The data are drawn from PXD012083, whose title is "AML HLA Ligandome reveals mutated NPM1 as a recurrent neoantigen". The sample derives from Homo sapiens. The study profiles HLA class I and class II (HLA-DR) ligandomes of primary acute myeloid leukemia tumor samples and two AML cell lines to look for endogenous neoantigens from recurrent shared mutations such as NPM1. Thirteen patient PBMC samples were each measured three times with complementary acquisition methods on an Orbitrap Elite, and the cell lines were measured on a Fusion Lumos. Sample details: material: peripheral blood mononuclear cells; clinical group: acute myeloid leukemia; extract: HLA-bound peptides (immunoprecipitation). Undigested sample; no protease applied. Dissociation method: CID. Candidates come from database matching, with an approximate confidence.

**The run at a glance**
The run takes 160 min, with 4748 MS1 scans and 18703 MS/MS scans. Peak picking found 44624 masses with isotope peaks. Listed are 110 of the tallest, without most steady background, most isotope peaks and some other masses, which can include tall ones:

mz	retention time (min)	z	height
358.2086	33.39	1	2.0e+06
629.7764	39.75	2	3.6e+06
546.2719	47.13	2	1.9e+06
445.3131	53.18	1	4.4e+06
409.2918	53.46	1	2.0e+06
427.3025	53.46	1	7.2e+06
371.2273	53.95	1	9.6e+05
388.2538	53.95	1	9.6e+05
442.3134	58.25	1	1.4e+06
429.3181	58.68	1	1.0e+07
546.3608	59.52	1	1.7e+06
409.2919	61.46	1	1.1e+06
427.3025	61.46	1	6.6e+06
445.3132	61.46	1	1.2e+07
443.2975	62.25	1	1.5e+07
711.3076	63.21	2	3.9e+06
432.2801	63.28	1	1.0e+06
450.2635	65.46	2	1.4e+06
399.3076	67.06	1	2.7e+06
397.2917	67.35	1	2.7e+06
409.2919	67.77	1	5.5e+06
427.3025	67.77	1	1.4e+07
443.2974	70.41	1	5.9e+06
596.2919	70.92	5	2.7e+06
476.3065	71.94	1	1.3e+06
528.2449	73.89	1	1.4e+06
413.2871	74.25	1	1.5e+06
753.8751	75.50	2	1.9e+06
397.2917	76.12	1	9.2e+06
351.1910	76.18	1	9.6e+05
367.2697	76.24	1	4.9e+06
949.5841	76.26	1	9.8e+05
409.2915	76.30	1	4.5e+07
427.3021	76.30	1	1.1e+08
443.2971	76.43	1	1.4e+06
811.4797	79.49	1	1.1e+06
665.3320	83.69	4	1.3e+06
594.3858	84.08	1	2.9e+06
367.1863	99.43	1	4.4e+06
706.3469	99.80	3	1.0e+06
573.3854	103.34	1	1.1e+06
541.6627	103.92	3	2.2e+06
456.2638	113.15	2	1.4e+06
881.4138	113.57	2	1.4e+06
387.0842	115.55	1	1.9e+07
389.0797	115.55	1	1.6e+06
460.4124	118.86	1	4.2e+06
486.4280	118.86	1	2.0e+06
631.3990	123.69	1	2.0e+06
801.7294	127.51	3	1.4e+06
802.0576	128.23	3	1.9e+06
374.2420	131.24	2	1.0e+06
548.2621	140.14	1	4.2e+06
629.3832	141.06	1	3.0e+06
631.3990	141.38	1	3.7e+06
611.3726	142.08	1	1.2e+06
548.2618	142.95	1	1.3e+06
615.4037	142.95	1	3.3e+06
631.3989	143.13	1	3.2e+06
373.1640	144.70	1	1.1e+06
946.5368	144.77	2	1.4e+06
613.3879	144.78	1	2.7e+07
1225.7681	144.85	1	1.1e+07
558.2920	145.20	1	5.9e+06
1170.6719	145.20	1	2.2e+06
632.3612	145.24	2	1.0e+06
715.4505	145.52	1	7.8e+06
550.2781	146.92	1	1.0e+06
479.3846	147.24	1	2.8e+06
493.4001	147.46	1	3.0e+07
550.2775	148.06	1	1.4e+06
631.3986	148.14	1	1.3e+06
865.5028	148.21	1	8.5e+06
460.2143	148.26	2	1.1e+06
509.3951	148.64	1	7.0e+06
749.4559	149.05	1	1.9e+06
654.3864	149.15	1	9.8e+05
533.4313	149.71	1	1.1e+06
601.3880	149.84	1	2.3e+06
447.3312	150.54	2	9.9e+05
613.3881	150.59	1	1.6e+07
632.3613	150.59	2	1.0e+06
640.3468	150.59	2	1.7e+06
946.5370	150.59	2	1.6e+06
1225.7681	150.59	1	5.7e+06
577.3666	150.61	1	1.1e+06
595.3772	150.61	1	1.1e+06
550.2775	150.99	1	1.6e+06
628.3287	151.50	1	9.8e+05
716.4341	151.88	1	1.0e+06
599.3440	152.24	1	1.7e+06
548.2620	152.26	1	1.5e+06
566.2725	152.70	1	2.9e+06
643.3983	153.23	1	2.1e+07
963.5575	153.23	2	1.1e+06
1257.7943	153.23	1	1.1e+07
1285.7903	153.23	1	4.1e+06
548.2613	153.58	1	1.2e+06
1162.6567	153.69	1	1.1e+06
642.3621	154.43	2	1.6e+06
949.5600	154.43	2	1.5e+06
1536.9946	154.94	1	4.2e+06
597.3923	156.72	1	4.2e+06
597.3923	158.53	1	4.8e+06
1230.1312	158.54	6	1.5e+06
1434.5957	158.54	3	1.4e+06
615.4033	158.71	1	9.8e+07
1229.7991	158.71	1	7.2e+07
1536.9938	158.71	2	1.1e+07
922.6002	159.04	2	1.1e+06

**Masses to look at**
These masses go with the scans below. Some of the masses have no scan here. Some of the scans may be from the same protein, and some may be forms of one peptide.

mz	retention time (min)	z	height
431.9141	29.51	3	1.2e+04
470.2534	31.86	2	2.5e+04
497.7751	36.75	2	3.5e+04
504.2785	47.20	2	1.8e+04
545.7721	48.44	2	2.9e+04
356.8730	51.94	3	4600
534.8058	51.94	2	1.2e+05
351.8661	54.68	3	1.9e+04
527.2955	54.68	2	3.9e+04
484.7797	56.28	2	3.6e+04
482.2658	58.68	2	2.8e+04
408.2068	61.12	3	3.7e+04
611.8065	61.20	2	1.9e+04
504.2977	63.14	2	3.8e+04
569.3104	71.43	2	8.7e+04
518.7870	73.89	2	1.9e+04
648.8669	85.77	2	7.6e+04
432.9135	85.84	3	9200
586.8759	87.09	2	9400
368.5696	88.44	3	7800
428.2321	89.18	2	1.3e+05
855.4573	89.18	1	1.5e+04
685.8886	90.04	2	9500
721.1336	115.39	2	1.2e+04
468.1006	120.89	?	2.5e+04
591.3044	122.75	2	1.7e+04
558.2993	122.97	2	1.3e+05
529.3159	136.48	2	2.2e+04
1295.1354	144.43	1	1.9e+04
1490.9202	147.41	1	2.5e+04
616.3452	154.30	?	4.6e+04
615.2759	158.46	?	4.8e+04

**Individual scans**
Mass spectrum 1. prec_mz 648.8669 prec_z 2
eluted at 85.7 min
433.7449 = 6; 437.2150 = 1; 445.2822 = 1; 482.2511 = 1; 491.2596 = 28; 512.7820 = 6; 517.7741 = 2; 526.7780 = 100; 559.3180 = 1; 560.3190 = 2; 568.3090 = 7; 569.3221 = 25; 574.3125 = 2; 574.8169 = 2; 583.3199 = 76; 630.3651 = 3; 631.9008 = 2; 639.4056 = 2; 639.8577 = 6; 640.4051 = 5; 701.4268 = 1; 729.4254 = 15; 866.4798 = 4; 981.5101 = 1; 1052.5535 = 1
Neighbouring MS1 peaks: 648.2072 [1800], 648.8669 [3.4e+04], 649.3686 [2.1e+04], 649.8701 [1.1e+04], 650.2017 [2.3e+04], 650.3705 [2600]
Putative peptide: SRTLTAVHDAIL
Est. probability: 0.99
Annotated peaks: 568.3090 [y5] | 559.3180 [b5] | 729.4254 [b7] | 866.4798 [b8] | 433.7449 [b8++] | 981.5101 [b9] | 491.2596 [b9++] | 1052.5535 [b10] | 526.7780 [b10++] | 583.3199 [b11++] | 482.2511 [b9-H2O++] | 517.7741 [b10-H2O++] | 574.3125 [b11-H2O++] | 701.4268 [a7] | 639.8577 [parent-H2O++] | 437.2150 [internal HDAI] | 574.8169 [b11-H2O++ isotope]

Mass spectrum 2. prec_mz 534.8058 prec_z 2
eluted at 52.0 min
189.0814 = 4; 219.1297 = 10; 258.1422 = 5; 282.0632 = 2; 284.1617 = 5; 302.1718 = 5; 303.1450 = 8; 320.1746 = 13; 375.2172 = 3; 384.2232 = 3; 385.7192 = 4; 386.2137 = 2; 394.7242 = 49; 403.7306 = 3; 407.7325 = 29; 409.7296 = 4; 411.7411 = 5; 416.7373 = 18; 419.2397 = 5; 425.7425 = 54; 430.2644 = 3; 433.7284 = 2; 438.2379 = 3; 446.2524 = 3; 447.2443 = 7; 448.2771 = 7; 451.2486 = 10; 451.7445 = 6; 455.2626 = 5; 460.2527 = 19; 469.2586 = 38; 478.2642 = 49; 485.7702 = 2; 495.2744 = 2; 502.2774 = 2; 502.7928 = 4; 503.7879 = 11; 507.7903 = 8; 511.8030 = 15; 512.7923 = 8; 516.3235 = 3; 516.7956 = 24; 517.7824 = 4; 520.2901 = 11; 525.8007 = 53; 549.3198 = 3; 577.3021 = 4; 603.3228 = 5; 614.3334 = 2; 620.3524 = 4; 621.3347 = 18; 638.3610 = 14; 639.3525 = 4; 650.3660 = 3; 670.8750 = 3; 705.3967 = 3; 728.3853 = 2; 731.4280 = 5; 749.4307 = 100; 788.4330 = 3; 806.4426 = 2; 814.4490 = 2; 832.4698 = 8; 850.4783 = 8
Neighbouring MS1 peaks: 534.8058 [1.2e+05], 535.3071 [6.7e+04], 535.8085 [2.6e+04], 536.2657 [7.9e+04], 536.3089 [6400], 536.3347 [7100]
Putative peptide: YRVTTKTSL
Est. probability: 0.99
Annotated peaks: 448.2771 [y4] | 549.3198 [y5] | 650.3660 [y6] | 320.1746 [b2] | 419.2397 [b3] | 520.2901 [b4] | 621.3347 [b5] | 749.4307 [b6] | 375.2172 [b6++] | 850.4783 [b7] | 425.7425 [b7++] | 469.2586 [b8++] | 302.1718 [y3-H2O] | 430.2644 [y4-H2O] | 303.1450 [b2-NH3] | 502.2774 [b4-H2O] | 603.3228 [b5-H2O] | 731.4280 [b6-H2O] | 832.4698 [b7-H2O] | 416.7373 [b7-H2O++] | 460.2527 [b8-H2O++] | 525.8007 [parent-H2O++]

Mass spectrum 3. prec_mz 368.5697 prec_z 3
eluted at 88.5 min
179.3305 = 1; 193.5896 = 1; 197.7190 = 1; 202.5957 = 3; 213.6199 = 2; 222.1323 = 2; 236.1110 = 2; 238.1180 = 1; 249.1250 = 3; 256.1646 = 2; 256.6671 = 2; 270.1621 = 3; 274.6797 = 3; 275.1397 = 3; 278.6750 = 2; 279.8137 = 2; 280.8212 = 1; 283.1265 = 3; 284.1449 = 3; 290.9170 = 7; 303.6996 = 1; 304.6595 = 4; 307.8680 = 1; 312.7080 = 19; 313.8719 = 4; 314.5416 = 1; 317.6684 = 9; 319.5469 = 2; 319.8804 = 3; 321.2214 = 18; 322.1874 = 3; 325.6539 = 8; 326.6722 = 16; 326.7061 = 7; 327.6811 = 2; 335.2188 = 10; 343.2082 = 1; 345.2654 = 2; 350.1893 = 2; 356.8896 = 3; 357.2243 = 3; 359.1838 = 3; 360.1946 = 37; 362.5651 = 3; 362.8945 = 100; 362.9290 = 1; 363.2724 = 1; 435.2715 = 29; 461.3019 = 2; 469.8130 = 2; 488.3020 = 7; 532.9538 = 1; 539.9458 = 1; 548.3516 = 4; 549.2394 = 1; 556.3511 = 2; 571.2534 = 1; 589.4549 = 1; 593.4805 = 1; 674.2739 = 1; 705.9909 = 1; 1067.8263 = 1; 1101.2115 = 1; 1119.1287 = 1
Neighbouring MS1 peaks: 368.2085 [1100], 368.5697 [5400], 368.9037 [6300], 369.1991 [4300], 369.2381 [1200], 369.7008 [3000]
Putative peptide: KAKDLILRF
Est. probability: 0.99
Annotated peaks: 322.1874 [y2] | 435.2715 [y3] | 548.3516 [y4] | 274.6797 [y4++] | 488.3020 [y8++] | 222.1323 [b4++] | 556.3511 [b5] | 278.6750 [b5++] | 335.2188 [b6++] | 469.8130 [b8++] | 213.6199 [b4-NH3++] | 270.1621 [b5-NH3++] | 326.7061 [b6-NH3++] | 461.3019 [b8-NH3++] | 362.5651 [parent-H2O+++] | 362.8945 [parent-NH3+++]

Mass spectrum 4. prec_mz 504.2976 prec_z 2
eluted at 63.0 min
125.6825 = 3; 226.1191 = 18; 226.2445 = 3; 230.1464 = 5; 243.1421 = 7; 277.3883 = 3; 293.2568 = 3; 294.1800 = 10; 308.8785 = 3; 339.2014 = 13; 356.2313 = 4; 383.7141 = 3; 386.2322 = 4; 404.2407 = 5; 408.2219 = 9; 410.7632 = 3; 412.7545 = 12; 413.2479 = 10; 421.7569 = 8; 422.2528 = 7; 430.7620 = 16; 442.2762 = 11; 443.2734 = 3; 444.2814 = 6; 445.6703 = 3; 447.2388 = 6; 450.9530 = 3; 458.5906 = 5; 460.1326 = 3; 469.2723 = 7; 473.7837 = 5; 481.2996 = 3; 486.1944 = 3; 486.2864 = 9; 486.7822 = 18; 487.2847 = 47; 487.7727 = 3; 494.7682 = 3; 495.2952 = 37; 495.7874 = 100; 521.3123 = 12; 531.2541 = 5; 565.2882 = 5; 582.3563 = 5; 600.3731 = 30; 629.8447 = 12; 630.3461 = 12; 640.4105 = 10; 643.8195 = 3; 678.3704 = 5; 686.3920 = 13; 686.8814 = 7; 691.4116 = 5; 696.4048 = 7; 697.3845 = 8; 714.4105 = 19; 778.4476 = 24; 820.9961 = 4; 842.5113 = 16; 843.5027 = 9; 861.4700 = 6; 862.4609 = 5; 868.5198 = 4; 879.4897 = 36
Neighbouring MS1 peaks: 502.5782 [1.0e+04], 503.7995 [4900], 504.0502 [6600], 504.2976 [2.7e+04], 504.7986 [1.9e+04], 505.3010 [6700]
Putative peptide: KTSGIINKF
Est. probability: 0.99
Annotated peaks: 294.1800 [y2] | 408.2219 [y3] | 521.3123 [y4] | 691.4116 [y6] | 778.4476 [y7] | 879.4897 [y8] | 230.1464 [b2] | 487.2847 [b5] | 600.3731 [b6] | 714.4105 [b7] | 842.5113 [b8] | 421.7569 [b8++] | 861.4700 [y8-H2O] | 862.4609 [y8-NH3] | 469.2723 [b5-H2O] | 582.3563 [b6-H2O] | 696.4048 [b7-H2O] | 697.3845 [b7-NH3] | 412.7545 [b8-H2O++] | 413.2479 [b8-NH3++] | 495.2952 [parent-H2O++] | 495.7874 [parent-NH3++] | 243.1421 [internal NK]

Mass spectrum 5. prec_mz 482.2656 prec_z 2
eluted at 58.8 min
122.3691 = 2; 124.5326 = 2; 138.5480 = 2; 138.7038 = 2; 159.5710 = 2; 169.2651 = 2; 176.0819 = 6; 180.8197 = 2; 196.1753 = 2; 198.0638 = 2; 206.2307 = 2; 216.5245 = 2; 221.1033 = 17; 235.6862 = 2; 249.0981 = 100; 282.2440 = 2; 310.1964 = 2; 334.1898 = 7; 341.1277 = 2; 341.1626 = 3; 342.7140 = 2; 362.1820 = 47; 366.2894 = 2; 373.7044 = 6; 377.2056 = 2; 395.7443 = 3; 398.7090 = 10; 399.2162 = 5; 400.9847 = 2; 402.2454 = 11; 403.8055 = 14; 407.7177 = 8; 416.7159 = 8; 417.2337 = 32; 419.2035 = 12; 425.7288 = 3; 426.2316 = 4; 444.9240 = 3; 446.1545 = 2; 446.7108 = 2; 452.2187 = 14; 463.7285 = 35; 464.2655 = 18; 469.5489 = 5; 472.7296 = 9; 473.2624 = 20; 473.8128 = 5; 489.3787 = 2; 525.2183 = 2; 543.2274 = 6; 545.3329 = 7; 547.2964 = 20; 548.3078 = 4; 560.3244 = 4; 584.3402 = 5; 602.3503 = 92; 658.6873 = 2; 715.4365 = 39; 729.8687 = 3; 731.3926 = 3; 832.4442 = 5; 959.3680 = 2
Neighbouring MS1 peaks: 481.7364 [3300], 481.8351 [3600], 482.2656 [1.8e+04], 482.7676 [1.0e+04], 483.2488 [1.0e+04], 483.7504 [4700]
Putative peptide: [Gln->pyro-Glu]-QHIGKPSTI
Est. probability: 0.99
Annotated peaks: 417.2337 [y4] | 545.3329 [y5] | 602.3503 [y6] | 715.4365 [y7] | 249.0981 [b2] | 362.1820 [b3] | 419.2035 [b4] | 547.2964 [b5] | 731.3926 [b7] | 832.4442 [b8] | 416.7159 [b8++] | 399.2162 [y4-H2O] | 584.3402 [y6-H2O] | 407.7177 [b8-H2O++] | 221.1033 [a2] | 334.1898 [a3] | 473.2624 [parent-H2O++]

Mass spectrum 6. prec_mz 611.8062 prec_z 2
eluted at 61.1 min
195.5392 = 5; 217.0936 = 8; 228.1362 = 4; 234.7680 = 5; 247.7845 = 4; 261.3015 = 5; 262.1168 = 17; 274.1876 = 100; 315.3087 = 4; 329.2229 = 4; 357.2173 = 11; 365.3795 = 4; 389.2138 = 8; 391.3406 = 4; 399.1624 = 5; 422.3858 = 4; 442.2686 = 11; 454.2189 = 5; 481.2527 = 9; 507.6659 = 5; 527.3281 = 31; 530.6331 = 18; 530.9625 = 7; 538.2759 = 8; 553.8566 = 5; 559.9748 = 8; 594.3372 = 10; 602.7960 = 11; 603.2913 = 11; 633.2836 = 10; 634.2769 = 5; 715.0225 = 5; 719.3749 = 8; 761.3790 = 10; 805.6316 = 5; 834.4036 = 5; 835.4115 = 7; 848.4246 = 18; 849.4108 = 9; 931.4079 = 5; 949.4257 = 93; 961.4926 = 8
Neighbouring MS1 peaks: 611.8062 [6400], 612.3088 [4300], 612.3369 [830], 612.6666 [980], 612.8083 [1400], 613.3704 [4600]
Putative peptide: FNLSKEDDVR
Est. probability: 0.99
Annotated peaks: 274.1876 [y2] | 389.2138 [y3] | 633.2836 [y5] | 761.3790 [y6] | 848.4246 [y7] | 961.4926 [y8] | 481.2527 [y8++] | 538.2759 [y9++] | 262.1168 [b2] | 719.3749 [b6] | 834.4036 [b7] | 949.4257 [b8] | 931.4079 [b8-H2O] | 602.7960 [parent-H2O++] | 603.2913 [parent-NH3++] | 228.1362 [internal NL]

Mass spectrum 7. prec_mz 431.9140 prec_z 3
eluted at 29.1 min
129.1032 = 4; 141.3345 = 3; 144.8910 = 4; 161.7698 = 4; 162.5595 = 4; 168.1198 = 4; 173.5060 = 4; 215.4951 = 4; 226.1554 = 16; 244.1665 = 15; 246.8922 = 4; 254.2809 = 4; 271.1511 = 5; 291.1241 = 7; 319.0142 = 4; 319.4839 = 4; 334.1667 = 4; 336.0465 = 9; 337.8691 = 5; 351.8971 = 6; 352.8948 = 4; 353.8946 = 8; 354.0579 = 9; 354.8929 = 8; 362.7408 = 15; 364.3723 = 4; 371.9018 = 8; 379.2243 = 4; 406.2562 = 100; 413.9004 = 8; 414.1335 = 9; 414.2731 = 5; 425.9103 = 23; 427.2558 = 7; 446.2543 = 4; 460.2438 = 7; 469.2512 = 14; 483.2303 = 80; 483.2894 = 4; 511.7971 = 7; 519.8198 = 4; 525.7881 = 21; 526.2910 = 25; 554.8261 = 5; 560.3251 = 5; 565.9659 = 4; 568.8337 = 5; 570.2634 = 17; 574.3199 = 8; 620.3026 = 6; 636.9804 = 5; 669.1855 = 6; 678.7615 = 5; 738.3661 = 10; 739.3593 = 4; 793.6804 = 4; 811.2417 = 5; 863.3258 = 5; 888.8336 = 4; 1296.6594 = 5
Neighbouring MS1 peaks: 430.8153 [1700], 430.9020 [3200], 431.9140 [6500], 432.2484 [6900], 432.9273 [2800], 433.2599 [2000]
Putative peptide: RNPDSPAKAIPK
Est. probability: 0.99
Annotated peaks: 244.1665 [y2] | 362.7408 [y7++] | 406.2562 [y8++] | 271.1511 [b2] | 483.2303 [b4] | 570.2634 [b5] | 334.1667 [b6++] | 738.3661 [b7] | 469.2512 [b9++] | 525.7881 [b10++] | 574.3199 [b11++] | 129.1032 [y1-H2O] | 226.1554 [y2-H2O] | 460.2438 [b9-H2O++] | 425.9103 [parent-H2O+++] | 526.2910 [b10++ isotope]

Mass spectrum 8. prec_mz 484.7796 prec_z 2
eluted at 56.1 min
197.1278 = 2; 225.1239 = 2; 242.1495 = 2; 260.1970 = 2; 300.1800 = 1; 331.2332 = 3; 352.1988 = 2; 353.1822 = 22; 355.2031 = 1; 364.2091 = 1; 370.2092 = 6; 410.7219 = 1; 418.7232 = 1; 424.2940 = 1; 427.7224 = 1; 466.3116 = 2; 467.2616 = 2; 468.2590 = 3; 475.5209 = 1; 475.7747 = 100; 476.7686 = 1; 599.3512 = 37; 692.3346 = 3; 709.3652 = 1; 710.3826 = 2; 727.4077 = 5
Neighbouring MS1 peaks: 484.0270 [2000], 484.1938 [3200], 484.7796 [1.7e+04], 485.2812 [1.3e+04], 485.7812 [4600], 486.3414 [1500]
Putative peptide: QLQPGNAKL
Est. probability: 0.99
Annotated peaks: 260.1970 [y2] | 331.2332 [y3] | 599.3512 [y6] | 300.1800 [y6++] | 727.4077 [y7] | 364.2091 [y7++] | 242.1495 [b2] | 370.2092 [b3] | 467.2616 [b4] | 709.3652 [b7] | 710.3826 [y7-NH3] | 225.1239 [b2-NH3] | 352.1988 [b3-H2O] | 353.1822 [b3-NH3] | 692.3346 [b7-NH3] | 410.7219 [b8-NH3++] | 475.7747 [parent-H2O++] | 468.2590 [internal PGNAK]

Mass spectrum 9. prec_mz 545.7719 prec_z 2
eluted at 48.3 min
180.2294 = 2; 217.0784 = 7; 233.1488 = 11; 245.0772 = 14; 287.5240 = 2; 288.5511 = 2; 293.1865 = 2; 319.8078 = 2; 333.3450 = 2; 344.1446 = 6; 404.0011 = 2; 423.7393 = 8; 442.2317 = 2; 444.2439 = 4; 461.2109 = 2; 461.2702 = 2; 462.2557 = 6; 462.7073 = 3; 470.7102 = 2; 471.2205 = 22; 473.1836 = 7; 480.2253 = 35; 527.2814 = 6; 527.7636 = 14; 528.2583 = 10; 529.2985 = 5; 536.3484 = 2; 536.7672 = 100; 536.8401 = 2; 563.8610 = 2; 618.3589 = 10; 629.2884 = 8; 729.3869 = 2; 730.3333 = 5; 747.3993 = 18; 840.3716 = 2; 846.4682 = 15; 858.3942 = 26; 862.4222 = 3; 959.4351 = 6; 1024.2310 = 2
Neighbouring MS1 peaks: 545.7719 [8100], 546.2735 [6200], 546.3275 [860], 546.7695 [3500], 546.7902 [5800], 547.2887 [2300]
Putative peptide: DEVERTQTL
Est. probability: 0.99
Annotated peaks: 233.1488 [y2] | 462.2557 [y4] | 618.3589 [y5] | 747.3993 [y6] | 846.4682 [y7] | 423.7393 [y7++] | 245.0772 [b2] | 344.1446 [b3] | 473.1836 [b4] | 629.2884 [b5] | 730.3333 [b6] | 858.3942 [b7] | 959.4351 [b8] | 480.2253 [b8++] | 444.2439 [y4-H2O] | 729.3869 [y6-H2O] | 471.2205 [b8-H2O++] | 217.0784 [a2] | 536.7672 [parent-H2O++]

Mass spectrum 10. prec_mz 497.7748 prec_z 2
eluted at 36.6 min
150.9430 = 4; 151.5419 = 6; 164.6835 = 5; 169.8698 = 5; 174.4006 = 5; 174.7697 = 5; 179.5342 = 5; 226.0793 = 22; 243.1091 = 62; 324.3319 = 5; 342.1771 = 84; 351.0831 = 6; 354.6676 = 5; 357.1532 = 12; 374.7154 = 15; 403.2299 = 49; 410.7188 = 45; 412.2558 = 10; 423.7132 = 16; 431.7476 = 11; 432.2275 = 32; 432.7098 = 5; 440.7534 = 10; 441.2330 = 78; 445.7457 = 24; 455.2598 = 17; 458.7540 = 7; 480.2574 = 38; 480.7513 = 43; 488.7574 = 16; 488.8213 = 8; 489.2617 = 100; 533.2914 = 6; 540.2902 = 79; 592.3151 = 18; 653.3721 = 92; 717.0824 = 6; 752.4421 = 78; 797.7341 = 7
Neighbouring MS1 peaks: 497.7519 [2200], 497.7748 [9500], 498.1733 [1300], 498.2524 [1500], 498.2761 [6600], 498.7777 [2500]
Putative peptide: NQVIHRDI
Est. probability: 0.99
Annotated peaks: 403.2299 [y3] | 540.2902 [y4] | 653.3721 [y5] | 752.4421 [y6] | 440.7534 [y7++] | 243.1091 [b2] | 342.1771 [b3] | 455.2598 [b4] | 592.3151 [b5] | 374.7154 [b6++] | 432.2275 [b7++] | 431.7476 [y7-H2O++] | 226.0793 [b2-NH3] | 423.7132 [b7-NH3++] | 489.2617 [parent-NH3++]

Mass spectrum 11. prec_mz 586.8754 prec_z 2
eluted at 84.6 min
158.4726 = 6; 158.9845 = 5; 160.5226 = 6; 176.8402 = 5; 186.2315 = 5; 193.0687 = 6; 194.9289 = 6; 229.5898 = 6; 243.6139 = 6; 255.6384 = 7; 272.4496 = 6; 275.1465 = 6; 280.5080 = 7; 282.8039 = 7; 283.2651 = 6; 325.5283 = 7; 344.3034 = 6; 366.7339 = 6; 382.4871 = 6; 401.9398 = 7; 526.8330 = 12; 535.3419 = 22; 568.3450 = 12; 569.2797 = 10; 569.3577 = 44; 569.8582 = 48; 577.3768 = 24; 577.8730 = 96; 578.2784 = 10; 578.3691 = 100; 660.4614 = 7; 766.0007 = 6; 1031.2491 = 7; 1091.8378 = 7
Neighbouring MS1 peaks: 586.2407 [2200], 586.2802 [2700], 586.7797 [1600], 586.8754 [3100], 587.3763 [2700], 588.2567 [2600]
Putative peptide: unidentified

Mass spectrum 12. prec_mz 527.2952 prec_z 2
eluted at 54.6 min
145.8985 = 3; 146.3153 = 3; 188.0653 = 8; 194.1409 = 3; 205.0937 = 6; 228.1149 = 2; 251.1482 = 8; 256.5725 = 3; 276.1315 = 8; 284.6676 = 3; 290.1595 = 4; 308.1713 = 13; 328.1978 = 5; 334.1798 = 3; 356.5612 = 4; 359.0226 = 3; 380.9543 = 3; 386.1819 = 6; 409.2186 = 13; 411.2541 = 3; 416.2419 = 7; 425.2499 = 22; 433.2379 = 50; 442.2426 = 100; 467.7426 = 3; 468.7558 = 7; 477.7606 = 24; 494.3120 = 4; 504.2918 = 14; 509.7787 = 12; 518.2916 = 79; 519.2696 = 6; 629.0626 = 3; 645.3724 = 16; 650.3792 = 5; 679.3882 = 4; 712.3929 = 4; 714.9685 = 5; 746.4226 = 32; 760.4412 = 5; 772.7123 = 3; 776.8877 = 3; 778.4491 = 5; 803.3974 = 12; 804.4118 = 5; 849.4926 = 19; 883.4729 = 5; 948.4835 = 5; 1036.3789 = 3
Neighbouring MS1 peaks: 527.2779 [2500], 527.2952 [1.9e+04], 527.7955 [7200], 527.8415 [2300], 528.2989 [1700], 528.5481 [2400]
Putative peptide: VAHTIKQAW
Est. probability: 0.99
Annotated peaks: 205.0937 [y1] | 276.1315 [y2] | 645.3724 [y5] | 746.4226 [y6] | 883.4729 [y7] | 442.2426 [y7++] | 477.7606 [y8++] | 308.1713 [b3] | 409.2186 [b4] | 778.4491 [b7] | 849.4926 [b8] | 425.2499 [b8++] | 386.1819 [y3-H2O] | 433.2379 [y7-H2O++] | 468.7558 [y8-H2O++] | 290.1595 [b3-H2O] | 504.2918 [b5-H2O] | 760.4412 [b7-H2O] | 416.2419 [b8-H2O++] | 518.2916 [parent-H2O++] | 328.1978 [internal KQA]

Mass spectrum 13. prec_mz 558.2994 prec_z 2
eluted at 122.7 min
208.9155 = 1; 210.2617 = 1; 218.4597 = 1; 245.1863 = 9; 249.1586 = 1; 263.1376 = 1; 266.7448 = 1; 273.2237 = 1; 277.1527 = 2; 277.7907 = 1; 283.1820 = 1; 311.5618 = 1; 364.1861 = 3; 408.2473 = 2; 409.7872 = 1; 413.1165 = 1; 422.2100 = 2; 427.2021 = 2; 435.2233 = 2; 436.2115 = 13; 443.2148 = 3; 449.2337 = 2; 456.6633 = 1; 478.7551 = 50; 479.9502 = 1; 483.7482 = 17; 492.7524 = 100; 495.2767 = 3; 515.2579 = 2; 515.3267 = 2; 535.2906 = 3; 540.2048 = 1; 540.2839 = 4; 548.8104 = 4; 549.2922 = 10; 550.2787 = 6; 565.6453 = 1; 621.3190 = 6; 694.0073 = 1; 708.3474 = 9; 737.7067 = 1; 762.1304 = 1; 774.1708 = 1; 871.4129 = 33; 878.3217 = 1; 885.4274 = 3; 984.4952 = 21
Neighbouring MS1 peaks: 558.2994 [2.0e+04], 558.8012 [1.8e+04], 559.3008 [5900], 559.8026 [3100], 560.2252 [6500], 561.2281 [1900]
Putative peptide: MRYVASYLL
Est. probability: 0.99
Annotated peaks: 245.1863 [y2] | 408.2473 [y3] | 495.2767 [y4] | 550.2787 [b4] | 621.3190 [b5] | 708.3474 [b6] | 871.4129 [b7] | 436.2115 [b7++] | 984.4952 [b8] | 492.7524 [b8++] | 427.2021 [b7-H2O++] | 483.7482 [b8-H2O++] | 549.2922 [parent-H2O++] | 249.1586 [internal YL-CO] | 263.1376 [internal YV] | 277.1527 [internal YL] | 364.1861 [internal SYL] | 435.2233 [internal ASYL]

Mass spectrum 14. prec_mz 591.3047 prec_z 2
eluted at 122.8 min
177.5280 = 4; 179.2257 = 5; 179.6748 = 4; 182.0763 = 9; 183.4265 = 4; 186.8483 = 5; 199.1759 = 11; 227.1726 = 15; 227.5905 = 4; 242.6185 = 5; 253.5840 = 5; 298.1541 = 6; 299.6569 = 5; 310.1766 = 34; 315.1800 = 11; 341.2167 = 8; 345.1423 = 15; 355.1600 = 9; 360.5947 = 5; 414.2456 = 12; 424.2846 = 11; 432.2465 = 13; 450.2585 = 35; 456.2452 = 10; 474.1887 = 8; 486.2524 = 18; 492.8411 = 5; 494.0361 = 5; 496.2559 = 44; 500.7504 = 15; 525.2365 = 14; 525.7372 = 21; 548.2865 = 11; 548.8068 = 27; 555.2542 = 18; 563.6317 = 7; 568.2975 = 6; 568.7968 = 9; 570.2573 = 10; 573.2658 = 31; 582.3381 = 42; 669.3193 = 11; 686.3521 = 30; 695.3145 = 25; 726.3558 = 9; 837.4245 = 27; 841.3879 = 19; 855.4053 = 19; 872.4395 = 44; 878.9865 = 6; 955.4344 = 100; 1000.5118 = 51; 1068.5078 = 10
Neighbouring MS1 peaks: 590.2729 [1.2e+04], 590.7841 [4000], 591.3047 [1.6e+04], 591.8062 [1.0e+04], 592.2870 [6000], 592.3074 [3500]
Putative peptide: ILNDMVWKY
Est. probability: 0.99
Annotated peaks: 310.1766 [y2] | 496.2559 [y3] | 726.3558 [y5] | 841.3879 [y6] | 955.4344 [y7] | 1068.5078 [y8] | 227.1726 [b2] | 341.2167 [b3] | 456.2452 [b4] | 686.3521 [b6] | 872.4395 [b7] | 1000.5118 [b8] | 570.2573 [b5-NH3] | 669.3193 [b6-NH3] | 855.4053 [b7-NH3] | 315.1800 [internal WK] | 414.2456 [internal VWK]

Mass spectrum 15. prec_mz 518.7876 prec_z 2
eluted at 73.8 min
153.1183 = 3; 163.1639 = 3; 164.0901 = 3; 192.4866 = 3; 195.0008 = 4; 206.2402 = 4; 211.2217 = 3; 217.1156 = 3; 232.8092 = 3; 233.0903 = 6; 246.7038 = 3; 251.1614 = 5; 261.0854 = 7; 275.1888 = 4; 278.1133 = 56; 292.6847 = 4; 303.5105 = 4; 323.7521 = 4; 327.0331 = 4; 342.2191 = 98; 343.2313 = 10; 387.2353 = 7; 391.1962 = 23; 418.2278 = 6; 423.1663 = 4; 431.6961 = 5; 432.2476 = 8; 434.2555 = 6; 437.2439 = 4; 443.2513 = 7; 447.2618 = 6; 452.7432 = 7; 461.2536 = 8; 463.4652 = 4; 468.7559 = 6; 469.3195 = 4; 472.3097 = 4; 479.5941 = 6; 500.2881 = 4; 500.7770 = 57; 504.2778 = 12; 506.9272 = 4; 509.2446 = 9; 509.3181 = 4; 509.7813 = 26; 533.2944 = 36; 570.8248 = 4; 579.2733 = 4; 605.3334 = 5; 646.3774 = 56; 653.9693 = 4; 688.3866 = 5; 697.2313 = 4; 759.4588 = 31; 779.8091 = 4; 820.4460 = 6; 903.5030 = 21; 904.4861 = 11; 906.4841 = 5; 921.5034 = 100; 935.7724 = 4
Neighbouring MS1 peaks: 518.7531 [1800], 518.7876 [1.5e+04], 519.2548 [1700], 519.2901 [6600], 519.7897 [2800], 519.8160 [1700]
Putative peptide: YNILTKSTP
Est. probability: 0.99
Annotated peaks: 217.1156 [y2] | 432.2476 [y4] | 533.2944 [y5] | 646.3774 [y6] | 759.4588 [y7] | 278.1133 [b2] | 391.1962 [b3] | 504.2778 [b4] | 605.3334 [b5] | 820.4460 [b7] | 921.5034 [b8] | 461.2536 [b8++] | 261.0854 [b2-NH3] | 903.5030 [b8-H2O] | 904.4861 [b8-NH3] | 452.7432 [b8-NH3++] | 509.7813 [parent-H2O++] | 343.2313 [internal LTK] | 418.2278 [internal TKST]

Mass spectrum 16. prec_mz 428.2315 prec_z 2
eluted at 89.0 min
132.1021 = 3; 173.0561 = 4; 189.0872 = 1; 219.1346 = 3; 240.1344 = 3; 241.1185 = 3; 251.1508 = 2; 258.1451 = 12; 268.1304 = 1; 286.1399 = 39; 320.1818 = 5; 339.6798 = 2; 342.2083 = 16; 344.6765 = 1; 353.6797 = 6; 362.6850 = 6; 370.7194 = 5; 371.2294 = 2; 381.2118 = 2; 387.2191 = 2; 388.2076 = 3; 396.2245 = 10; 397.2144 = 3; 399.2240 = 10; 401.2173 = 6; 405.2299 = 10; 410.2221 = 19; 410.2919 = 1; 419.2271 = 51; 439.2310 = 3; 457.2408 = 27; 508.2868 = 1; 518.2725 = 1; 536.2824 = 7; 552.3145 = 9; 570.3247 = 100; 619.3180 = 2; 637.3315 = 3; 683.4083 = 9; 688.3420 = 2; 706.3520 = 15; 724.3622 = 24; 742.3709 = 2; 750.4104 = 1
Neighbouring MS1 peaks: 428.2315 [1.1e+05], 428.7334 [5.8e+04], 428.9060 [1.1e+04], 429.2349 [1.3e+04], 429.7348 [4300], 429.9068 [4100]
Putative peptide: DGLIHTSL
Est. probability: 0.99
Annotated peaks: 132.1021 [y1] | 219.1346 [y2] | 320.1818 [y3] | 457.2408 [y4] | 570.3247 [y5] | 683.4083 [y6] | 342.2083 [y6++] | 370.7194 [y7++] | 173.0561 [b2] | 286.1399 [b3] | 399.2240 [b4] | 536.2824 [b5] | 637.3315 [b6] | 724.3622 [b7] | 362.6850 [b7++] | 439.2310 [y4-H2O] | 552.3145 [y5-H2O] | 268.1304 [b3-H2O] | 381.2118 [b4-H2O] | 518.2725 [b5-H2O] | 619.3180 [b6-H2O] | 706.3520 [b7-H2O] | 353.6797 [b7-H2O++] | 258.1451 [a3] | 371.2294 [a4] | 508.2868 [a5] | 419.2271 [parent-H2O++] | 189.0872 [internal TS] | 251.1508 [internal IH]

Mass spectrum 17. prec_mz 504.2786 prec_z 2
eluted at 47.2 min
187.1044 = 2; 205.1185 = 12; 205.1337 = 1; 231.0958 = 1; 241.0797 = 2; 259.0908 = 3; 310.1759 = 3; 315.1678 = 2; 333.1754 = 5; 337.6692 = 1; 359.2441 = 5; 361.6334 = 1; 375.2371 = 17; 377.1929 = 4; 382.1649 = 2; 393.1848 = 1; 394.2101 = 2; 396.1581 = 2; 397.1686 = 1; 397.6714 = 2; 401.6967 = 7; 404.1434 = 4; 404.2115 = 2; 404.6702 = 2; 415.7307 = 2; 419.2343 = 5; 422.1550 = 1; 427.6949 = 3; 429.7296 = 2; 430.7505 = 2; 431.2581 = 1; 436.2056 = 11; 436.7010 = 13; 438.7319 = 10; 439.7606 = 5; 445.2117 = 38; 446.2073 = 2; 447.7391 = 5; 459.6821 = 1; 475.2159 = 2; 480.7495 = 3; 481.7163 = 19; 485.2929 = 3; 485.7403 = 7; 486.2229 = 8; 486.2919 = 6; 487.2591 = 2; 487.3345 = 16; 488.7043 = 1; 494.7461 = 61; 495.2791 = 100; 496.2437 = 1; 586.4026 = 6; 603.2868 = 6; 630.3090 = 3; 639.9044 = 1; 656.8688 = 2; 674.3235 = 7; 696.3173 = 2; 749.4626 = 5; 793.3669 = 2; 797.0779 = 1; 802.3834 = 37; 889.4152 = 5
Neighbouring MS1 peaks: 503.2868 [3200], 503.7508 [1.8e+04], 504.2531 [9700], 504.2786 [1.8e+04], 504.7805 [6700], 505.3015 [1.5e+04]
Putative peptide: EEYVKRAL
Est. probability: 0.99
Annotated peaks: 359.2441 [y3] | 487.3345 [y4] | 586.4026 [y5] | 749.4626 [y6] | 375.2371 [y6++] | 439.7606 [y7++] | 259.0908 [b2] | 422.1550 [b3] | 438.7319 [b7++] | 430.7505 [y7-H2O++] | 241.0797 [b2-H2O] | 404.1434 [b3-H2O] | 394.2101 [b6-H2O++] | 429.7296 [b7-H2O++] | 231.0958 [a2] | 495.2791 [parent-H2O++]
Looks chimeric with: GRYPEAQSV [z=2] - 205.1185 [y2] | 333.1754 [y3] | 377.1929 [b3] | 404.2115 [y4] | 603.2868 [b5] | 630.3090 [y6] | 674.3235 [b6] | 793.3669 [y7] | 802.3834 [b7] | 889.4152 [b8]

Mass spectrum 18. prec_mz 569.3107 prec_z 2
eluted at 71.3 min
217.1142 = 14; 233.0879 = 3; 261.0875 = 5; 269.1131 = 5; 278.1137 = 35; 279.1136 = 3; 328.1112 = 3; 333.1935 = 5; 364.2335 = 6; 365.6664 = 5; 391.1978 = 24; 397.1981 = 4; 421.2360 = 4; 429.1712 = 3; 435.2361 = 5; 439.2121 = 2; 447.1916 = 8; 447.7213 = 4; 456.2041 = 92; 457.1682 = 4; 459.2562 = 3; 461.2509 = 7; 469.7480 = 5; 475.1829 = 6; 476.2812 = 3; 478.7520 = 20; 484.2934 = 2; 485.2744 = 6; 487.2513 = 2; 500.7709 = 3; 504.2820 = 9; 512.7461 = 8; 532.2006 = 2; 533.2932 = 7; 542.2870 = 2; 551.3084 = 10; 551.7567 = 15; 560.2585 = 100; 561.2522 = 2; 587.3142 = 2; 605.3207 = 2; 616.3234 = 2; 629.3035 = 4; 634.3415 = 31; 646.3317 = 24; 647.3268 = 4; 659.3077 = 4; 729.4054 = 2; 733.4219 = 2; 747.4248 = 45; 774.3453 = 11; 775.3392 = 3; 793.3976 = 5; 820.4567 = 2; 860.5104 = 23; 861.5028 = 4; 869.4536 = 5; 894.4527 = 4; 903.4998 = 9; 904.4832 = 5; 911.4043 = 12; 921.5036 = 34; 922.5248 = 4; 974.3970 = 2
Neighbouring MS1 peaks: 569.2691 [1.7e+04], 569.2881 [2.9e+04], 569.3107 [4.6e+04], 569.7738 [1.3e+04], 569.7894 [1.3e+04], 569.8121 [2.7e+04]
Compared with scan 15, the neutral mass is about 101.05 Da heavier. Recurring here: that scan's b2, b3, b4, b7, b8 and b8++. Moved by the same mass: scan 15's y4 to 533.2932 (y5 here), y5 to 634.3415 (y6 here), y6 to 747.4248 (y7 here), y7 to 860.5104 (y8 here).
Putative peptide: YNILTKSTPT
Est. probability: 0.99
Annotated peaks: 533.2932 [y5] | 634.3415 [y6] | 747.4248 [y7] | 860.5104 [y8] | 278.1137 [b2] | 391.1978 [b3] | 504.2820 [b4] | 733.4219 [b6] | 820.4567 [b7] | 921.5036 [b8] | 461.2509 [b8++] | 261.0875 [b2-NH3] | 487.2513 [b4-NH3] | 587.3142 [b5-H2O] | 903.4998 [b8-H2O] | 904.4832 [b8-NH3]

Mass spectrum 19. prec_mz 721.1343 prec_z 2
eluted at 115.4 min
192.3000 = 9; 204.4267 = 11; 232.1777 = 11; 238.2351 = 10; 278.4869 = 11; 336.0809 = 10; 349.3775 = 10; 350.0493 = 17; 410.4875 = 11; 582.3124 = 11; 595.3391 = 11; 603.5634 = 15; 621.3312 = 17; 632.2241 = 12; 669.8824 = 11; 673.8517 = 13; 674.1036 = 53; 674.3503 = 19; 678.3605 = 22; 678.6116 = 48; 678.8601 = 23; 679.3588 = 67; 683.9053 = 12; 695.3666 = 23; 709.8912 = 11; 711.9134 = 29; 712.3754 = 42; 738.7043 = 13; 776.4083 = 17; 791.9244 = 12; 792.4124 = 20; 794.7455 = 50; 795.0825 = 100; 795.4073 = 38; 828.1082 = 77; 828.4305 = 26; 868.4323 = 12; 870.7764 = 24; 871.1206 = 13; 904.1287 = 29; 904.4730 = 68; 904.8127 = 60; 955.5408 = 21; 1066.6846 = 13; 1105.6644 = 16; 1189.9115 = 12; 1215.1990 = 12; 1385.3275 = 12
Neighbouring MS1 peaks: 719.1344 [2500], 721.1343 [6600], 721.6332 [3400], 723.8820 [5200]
Putative peptide: unknown

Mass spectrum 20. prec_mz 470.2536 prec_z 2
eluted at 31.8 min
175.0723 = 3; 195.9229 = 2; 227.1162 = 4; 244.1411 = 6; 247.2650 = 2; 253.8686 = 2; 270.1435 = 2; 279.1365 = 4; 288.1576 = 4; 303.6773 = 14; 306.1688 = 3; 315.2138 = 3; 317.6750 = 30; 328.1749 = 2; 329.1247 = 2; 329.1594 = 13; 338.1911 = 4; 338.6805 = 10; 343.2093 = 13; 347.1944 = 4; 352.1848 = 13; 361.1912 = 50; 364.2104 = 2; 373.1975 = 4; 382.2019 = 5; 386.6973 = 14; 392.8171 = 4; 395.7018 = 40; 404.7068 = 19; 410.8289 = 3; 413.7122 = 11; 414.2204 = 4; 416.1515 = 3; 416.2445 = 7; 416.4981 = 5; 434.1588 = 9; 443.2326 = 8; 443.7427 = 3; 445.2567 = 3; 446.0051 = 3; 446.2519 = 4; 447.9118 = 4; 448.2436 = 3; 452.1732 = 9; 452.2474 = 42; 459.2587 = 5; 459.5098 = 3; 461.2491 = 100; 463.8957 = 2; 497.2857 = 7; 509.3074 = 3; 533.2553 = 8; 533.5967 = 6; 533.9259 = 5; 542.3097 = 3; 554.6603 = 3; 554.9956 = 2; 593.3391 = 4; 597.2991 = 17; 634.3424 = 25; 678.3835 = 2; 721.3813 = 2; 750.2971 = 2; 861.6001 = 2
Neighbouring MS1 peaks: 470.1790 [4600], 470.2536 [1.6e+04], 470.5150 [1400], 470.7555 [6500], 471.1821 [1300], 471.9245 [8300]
Putative peptide: SRVPGHSSL
Est. probability: 0.99
Annotated peaks: 306.1688 [y3] | 597.2991 [y6] | 244.1411 [b2] | 343.2093 [b3] | 497.2857 [b5] | 634.3424 [b6] | 317.6750 [b6++] | 721.3813 [b7] | 361.1912 [b7++] | 404.7068 [b8++] | 288.1576 [y3-H2O] | 227.1162 [b2-NH3] | 352.1848 [b7-H2O++] | 395.7018 [b8-H2O++] | 315.2138 [a3] | 461.2491 [parent-H2O++] | 175.0723 [internal SS]

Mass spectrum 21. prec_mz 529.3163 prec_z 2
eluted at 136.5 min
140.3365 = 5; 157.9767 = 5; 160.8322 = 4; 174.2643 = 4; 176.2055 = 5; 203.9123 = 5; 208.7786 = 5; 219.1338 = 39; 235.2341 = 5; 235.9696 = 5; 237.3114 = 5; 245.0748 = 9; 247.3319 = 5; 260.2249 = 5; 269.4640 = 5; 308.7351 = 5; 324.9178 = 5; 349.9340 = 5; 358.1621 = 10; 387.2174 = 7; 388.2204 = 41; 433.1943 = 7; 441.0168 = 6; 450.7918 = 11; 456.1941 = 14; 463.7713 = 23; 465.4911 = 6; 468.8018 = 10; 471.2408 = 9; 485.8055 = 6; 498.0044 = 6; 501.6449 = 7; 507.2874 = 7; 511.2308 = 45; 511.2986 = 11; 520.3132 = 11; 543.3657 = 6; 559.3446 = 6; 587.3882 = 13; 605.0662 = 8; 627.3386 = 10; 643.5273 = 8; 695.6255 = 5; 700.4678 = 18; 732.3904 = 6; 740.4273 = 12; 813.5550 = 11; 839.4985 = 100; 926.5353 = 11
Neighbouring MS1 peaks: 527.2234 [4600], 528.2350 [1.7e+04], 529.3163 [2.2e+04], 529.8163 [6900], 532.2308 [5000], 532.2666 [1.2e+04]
Putative peptide: DELLRIVSI
Est. probability: 0.99
Annotated peaks: 219.1338 [y2] | 587.3882 [y5] | 700.4678 [y6] | 813.5550 [y7] | 245.0748 [b2] | 358.1621 [b3] | 471.2408 [b4] | 627.3386 [b5] | 740.4273 [b6] | 839.4985 [b7] | 926.5353 [b8] | 463.7713 [b8++] | 520.3132 [parent-H2O++]

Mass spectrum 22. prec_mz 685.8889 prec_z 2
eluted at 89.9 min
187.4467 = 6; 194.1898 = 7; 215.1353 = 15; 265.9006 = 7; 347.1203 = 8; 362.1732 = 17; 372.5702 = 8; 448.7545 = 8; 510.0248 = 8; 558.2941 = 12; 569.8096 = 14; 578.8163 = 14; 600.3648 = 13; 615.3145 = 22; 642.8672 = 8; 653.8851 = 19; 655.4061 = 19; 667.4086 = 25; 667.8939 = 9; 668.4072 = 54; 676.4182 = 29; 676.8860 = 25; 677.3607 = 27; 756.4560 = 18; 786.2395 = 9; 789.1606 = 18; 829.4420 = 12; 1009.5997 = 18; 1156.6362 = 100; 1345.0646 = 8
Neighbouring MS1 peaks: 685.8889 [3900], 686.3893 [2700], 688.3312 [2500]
Putative peptide: KLATQLTGPVM[Oxidation]PV
Est. probability: 0.99
Annotated peaks: 215.1353 [y2] | 362.1732 [y3] | 558.2941 [y5] | 615.3145 [y6] | 829.4420 [y8] | 655.4061 [b6] | 756.4560 [b7] | 1009.5997 [b10] | 1156.6362 [b11] | 578.8163 [b11++] | 569.8096 [b11-H2O++] | 653.8851 [parent-CH4SO++] | 676.8860 [parent-H2O++] | 677.3607 [parent-NH3++]

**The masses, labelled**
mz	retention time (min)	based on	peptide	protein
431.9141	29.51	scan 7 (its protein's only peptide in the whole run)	RNPDSPAKAIPK	MRPS15 (rests on one peptide)
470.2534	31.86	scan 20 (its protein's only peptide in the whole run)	SRVPGHSSL	AFF2 (rests on one peptide)
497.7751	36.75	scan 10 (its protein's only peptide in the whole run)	NQVIHRDI	PAK1 (or a close relative) (rests on one peptide)
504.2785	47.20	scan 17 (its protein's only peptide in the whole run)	EEYVKRAL	ALDOA (rests on one peptide)
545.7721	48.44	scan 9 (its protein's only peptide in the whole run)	DEVERTQTL	KIF15 (rests on one peptide)
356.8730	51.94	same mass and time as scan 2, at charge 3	YRVTTKTSL	SNX2
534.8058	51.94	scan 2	YRVTTKTSL	SNX2
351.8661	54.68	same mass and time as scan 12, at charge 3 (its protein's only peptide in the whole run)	VAHTIKQAW	MR1 (rests on one peptide)
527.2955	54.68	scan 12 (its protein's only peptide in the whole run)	VAHTIKQAW	MR1 (rests on one peptide)
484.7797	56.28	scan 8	QLQPGNAKL	SCP2
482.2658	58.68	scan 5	[Gln->pyro-Glu]-QHIGKPSTI	RPL8
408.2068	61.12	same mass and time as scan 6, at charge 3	FNLSKEDDVR	RPS6
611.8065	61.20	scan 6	FNLSKEDDVR	RPS6
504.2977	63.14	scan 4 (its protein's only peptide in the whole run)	KTSGIINKF	MBD4 (rests on one peptide)
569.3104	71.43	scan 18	YNILTKSTPT	SCPEP1
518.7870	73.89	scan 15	YNILTKSTP	SCPEP1
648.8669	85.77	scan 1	SRTLTAVHDAIL	RPS7
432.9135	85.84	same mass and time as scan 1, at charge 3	SRTLTAVHDAIL	RPS7
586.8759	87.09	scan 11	unknown	-
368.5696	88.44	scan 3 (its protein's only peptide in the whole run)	KAKDLILRF	STK38L (or a close relative) (rests on one peptide)
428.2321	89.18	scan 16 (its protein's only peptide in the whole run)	DGLIHTSL	MTMR14 (rests on one peptide)
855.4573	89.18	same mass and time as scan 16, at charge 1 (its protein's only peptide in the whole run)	DGLIHTSL	MTMR14 (rests on one peptide)
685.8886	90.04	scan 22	KLATQLTGPVM[Oxidation]PV	RPL13
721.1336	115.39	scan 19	unknown	-
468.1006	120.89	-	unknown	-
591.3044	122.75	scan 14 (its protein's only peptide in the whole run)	ILNDMVWKY	MED23 (rests on one peptide)
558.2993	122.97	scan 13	MRYVASYLL	RPLP2
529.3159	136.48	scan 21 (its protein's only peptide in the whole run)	DELLRIVSI	TRAK2 (rests on one peptide)
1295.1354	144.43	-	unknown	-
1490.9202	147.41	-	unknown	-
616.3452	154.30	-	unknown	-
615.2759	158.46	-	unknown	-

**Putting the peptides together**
- Scans 15 and 18: 2 peptides of Retinoid-inducible serine carboxypeptidase (SCPEP1, Q9HB40). These scans cover residues 270-279 of its 452 residues.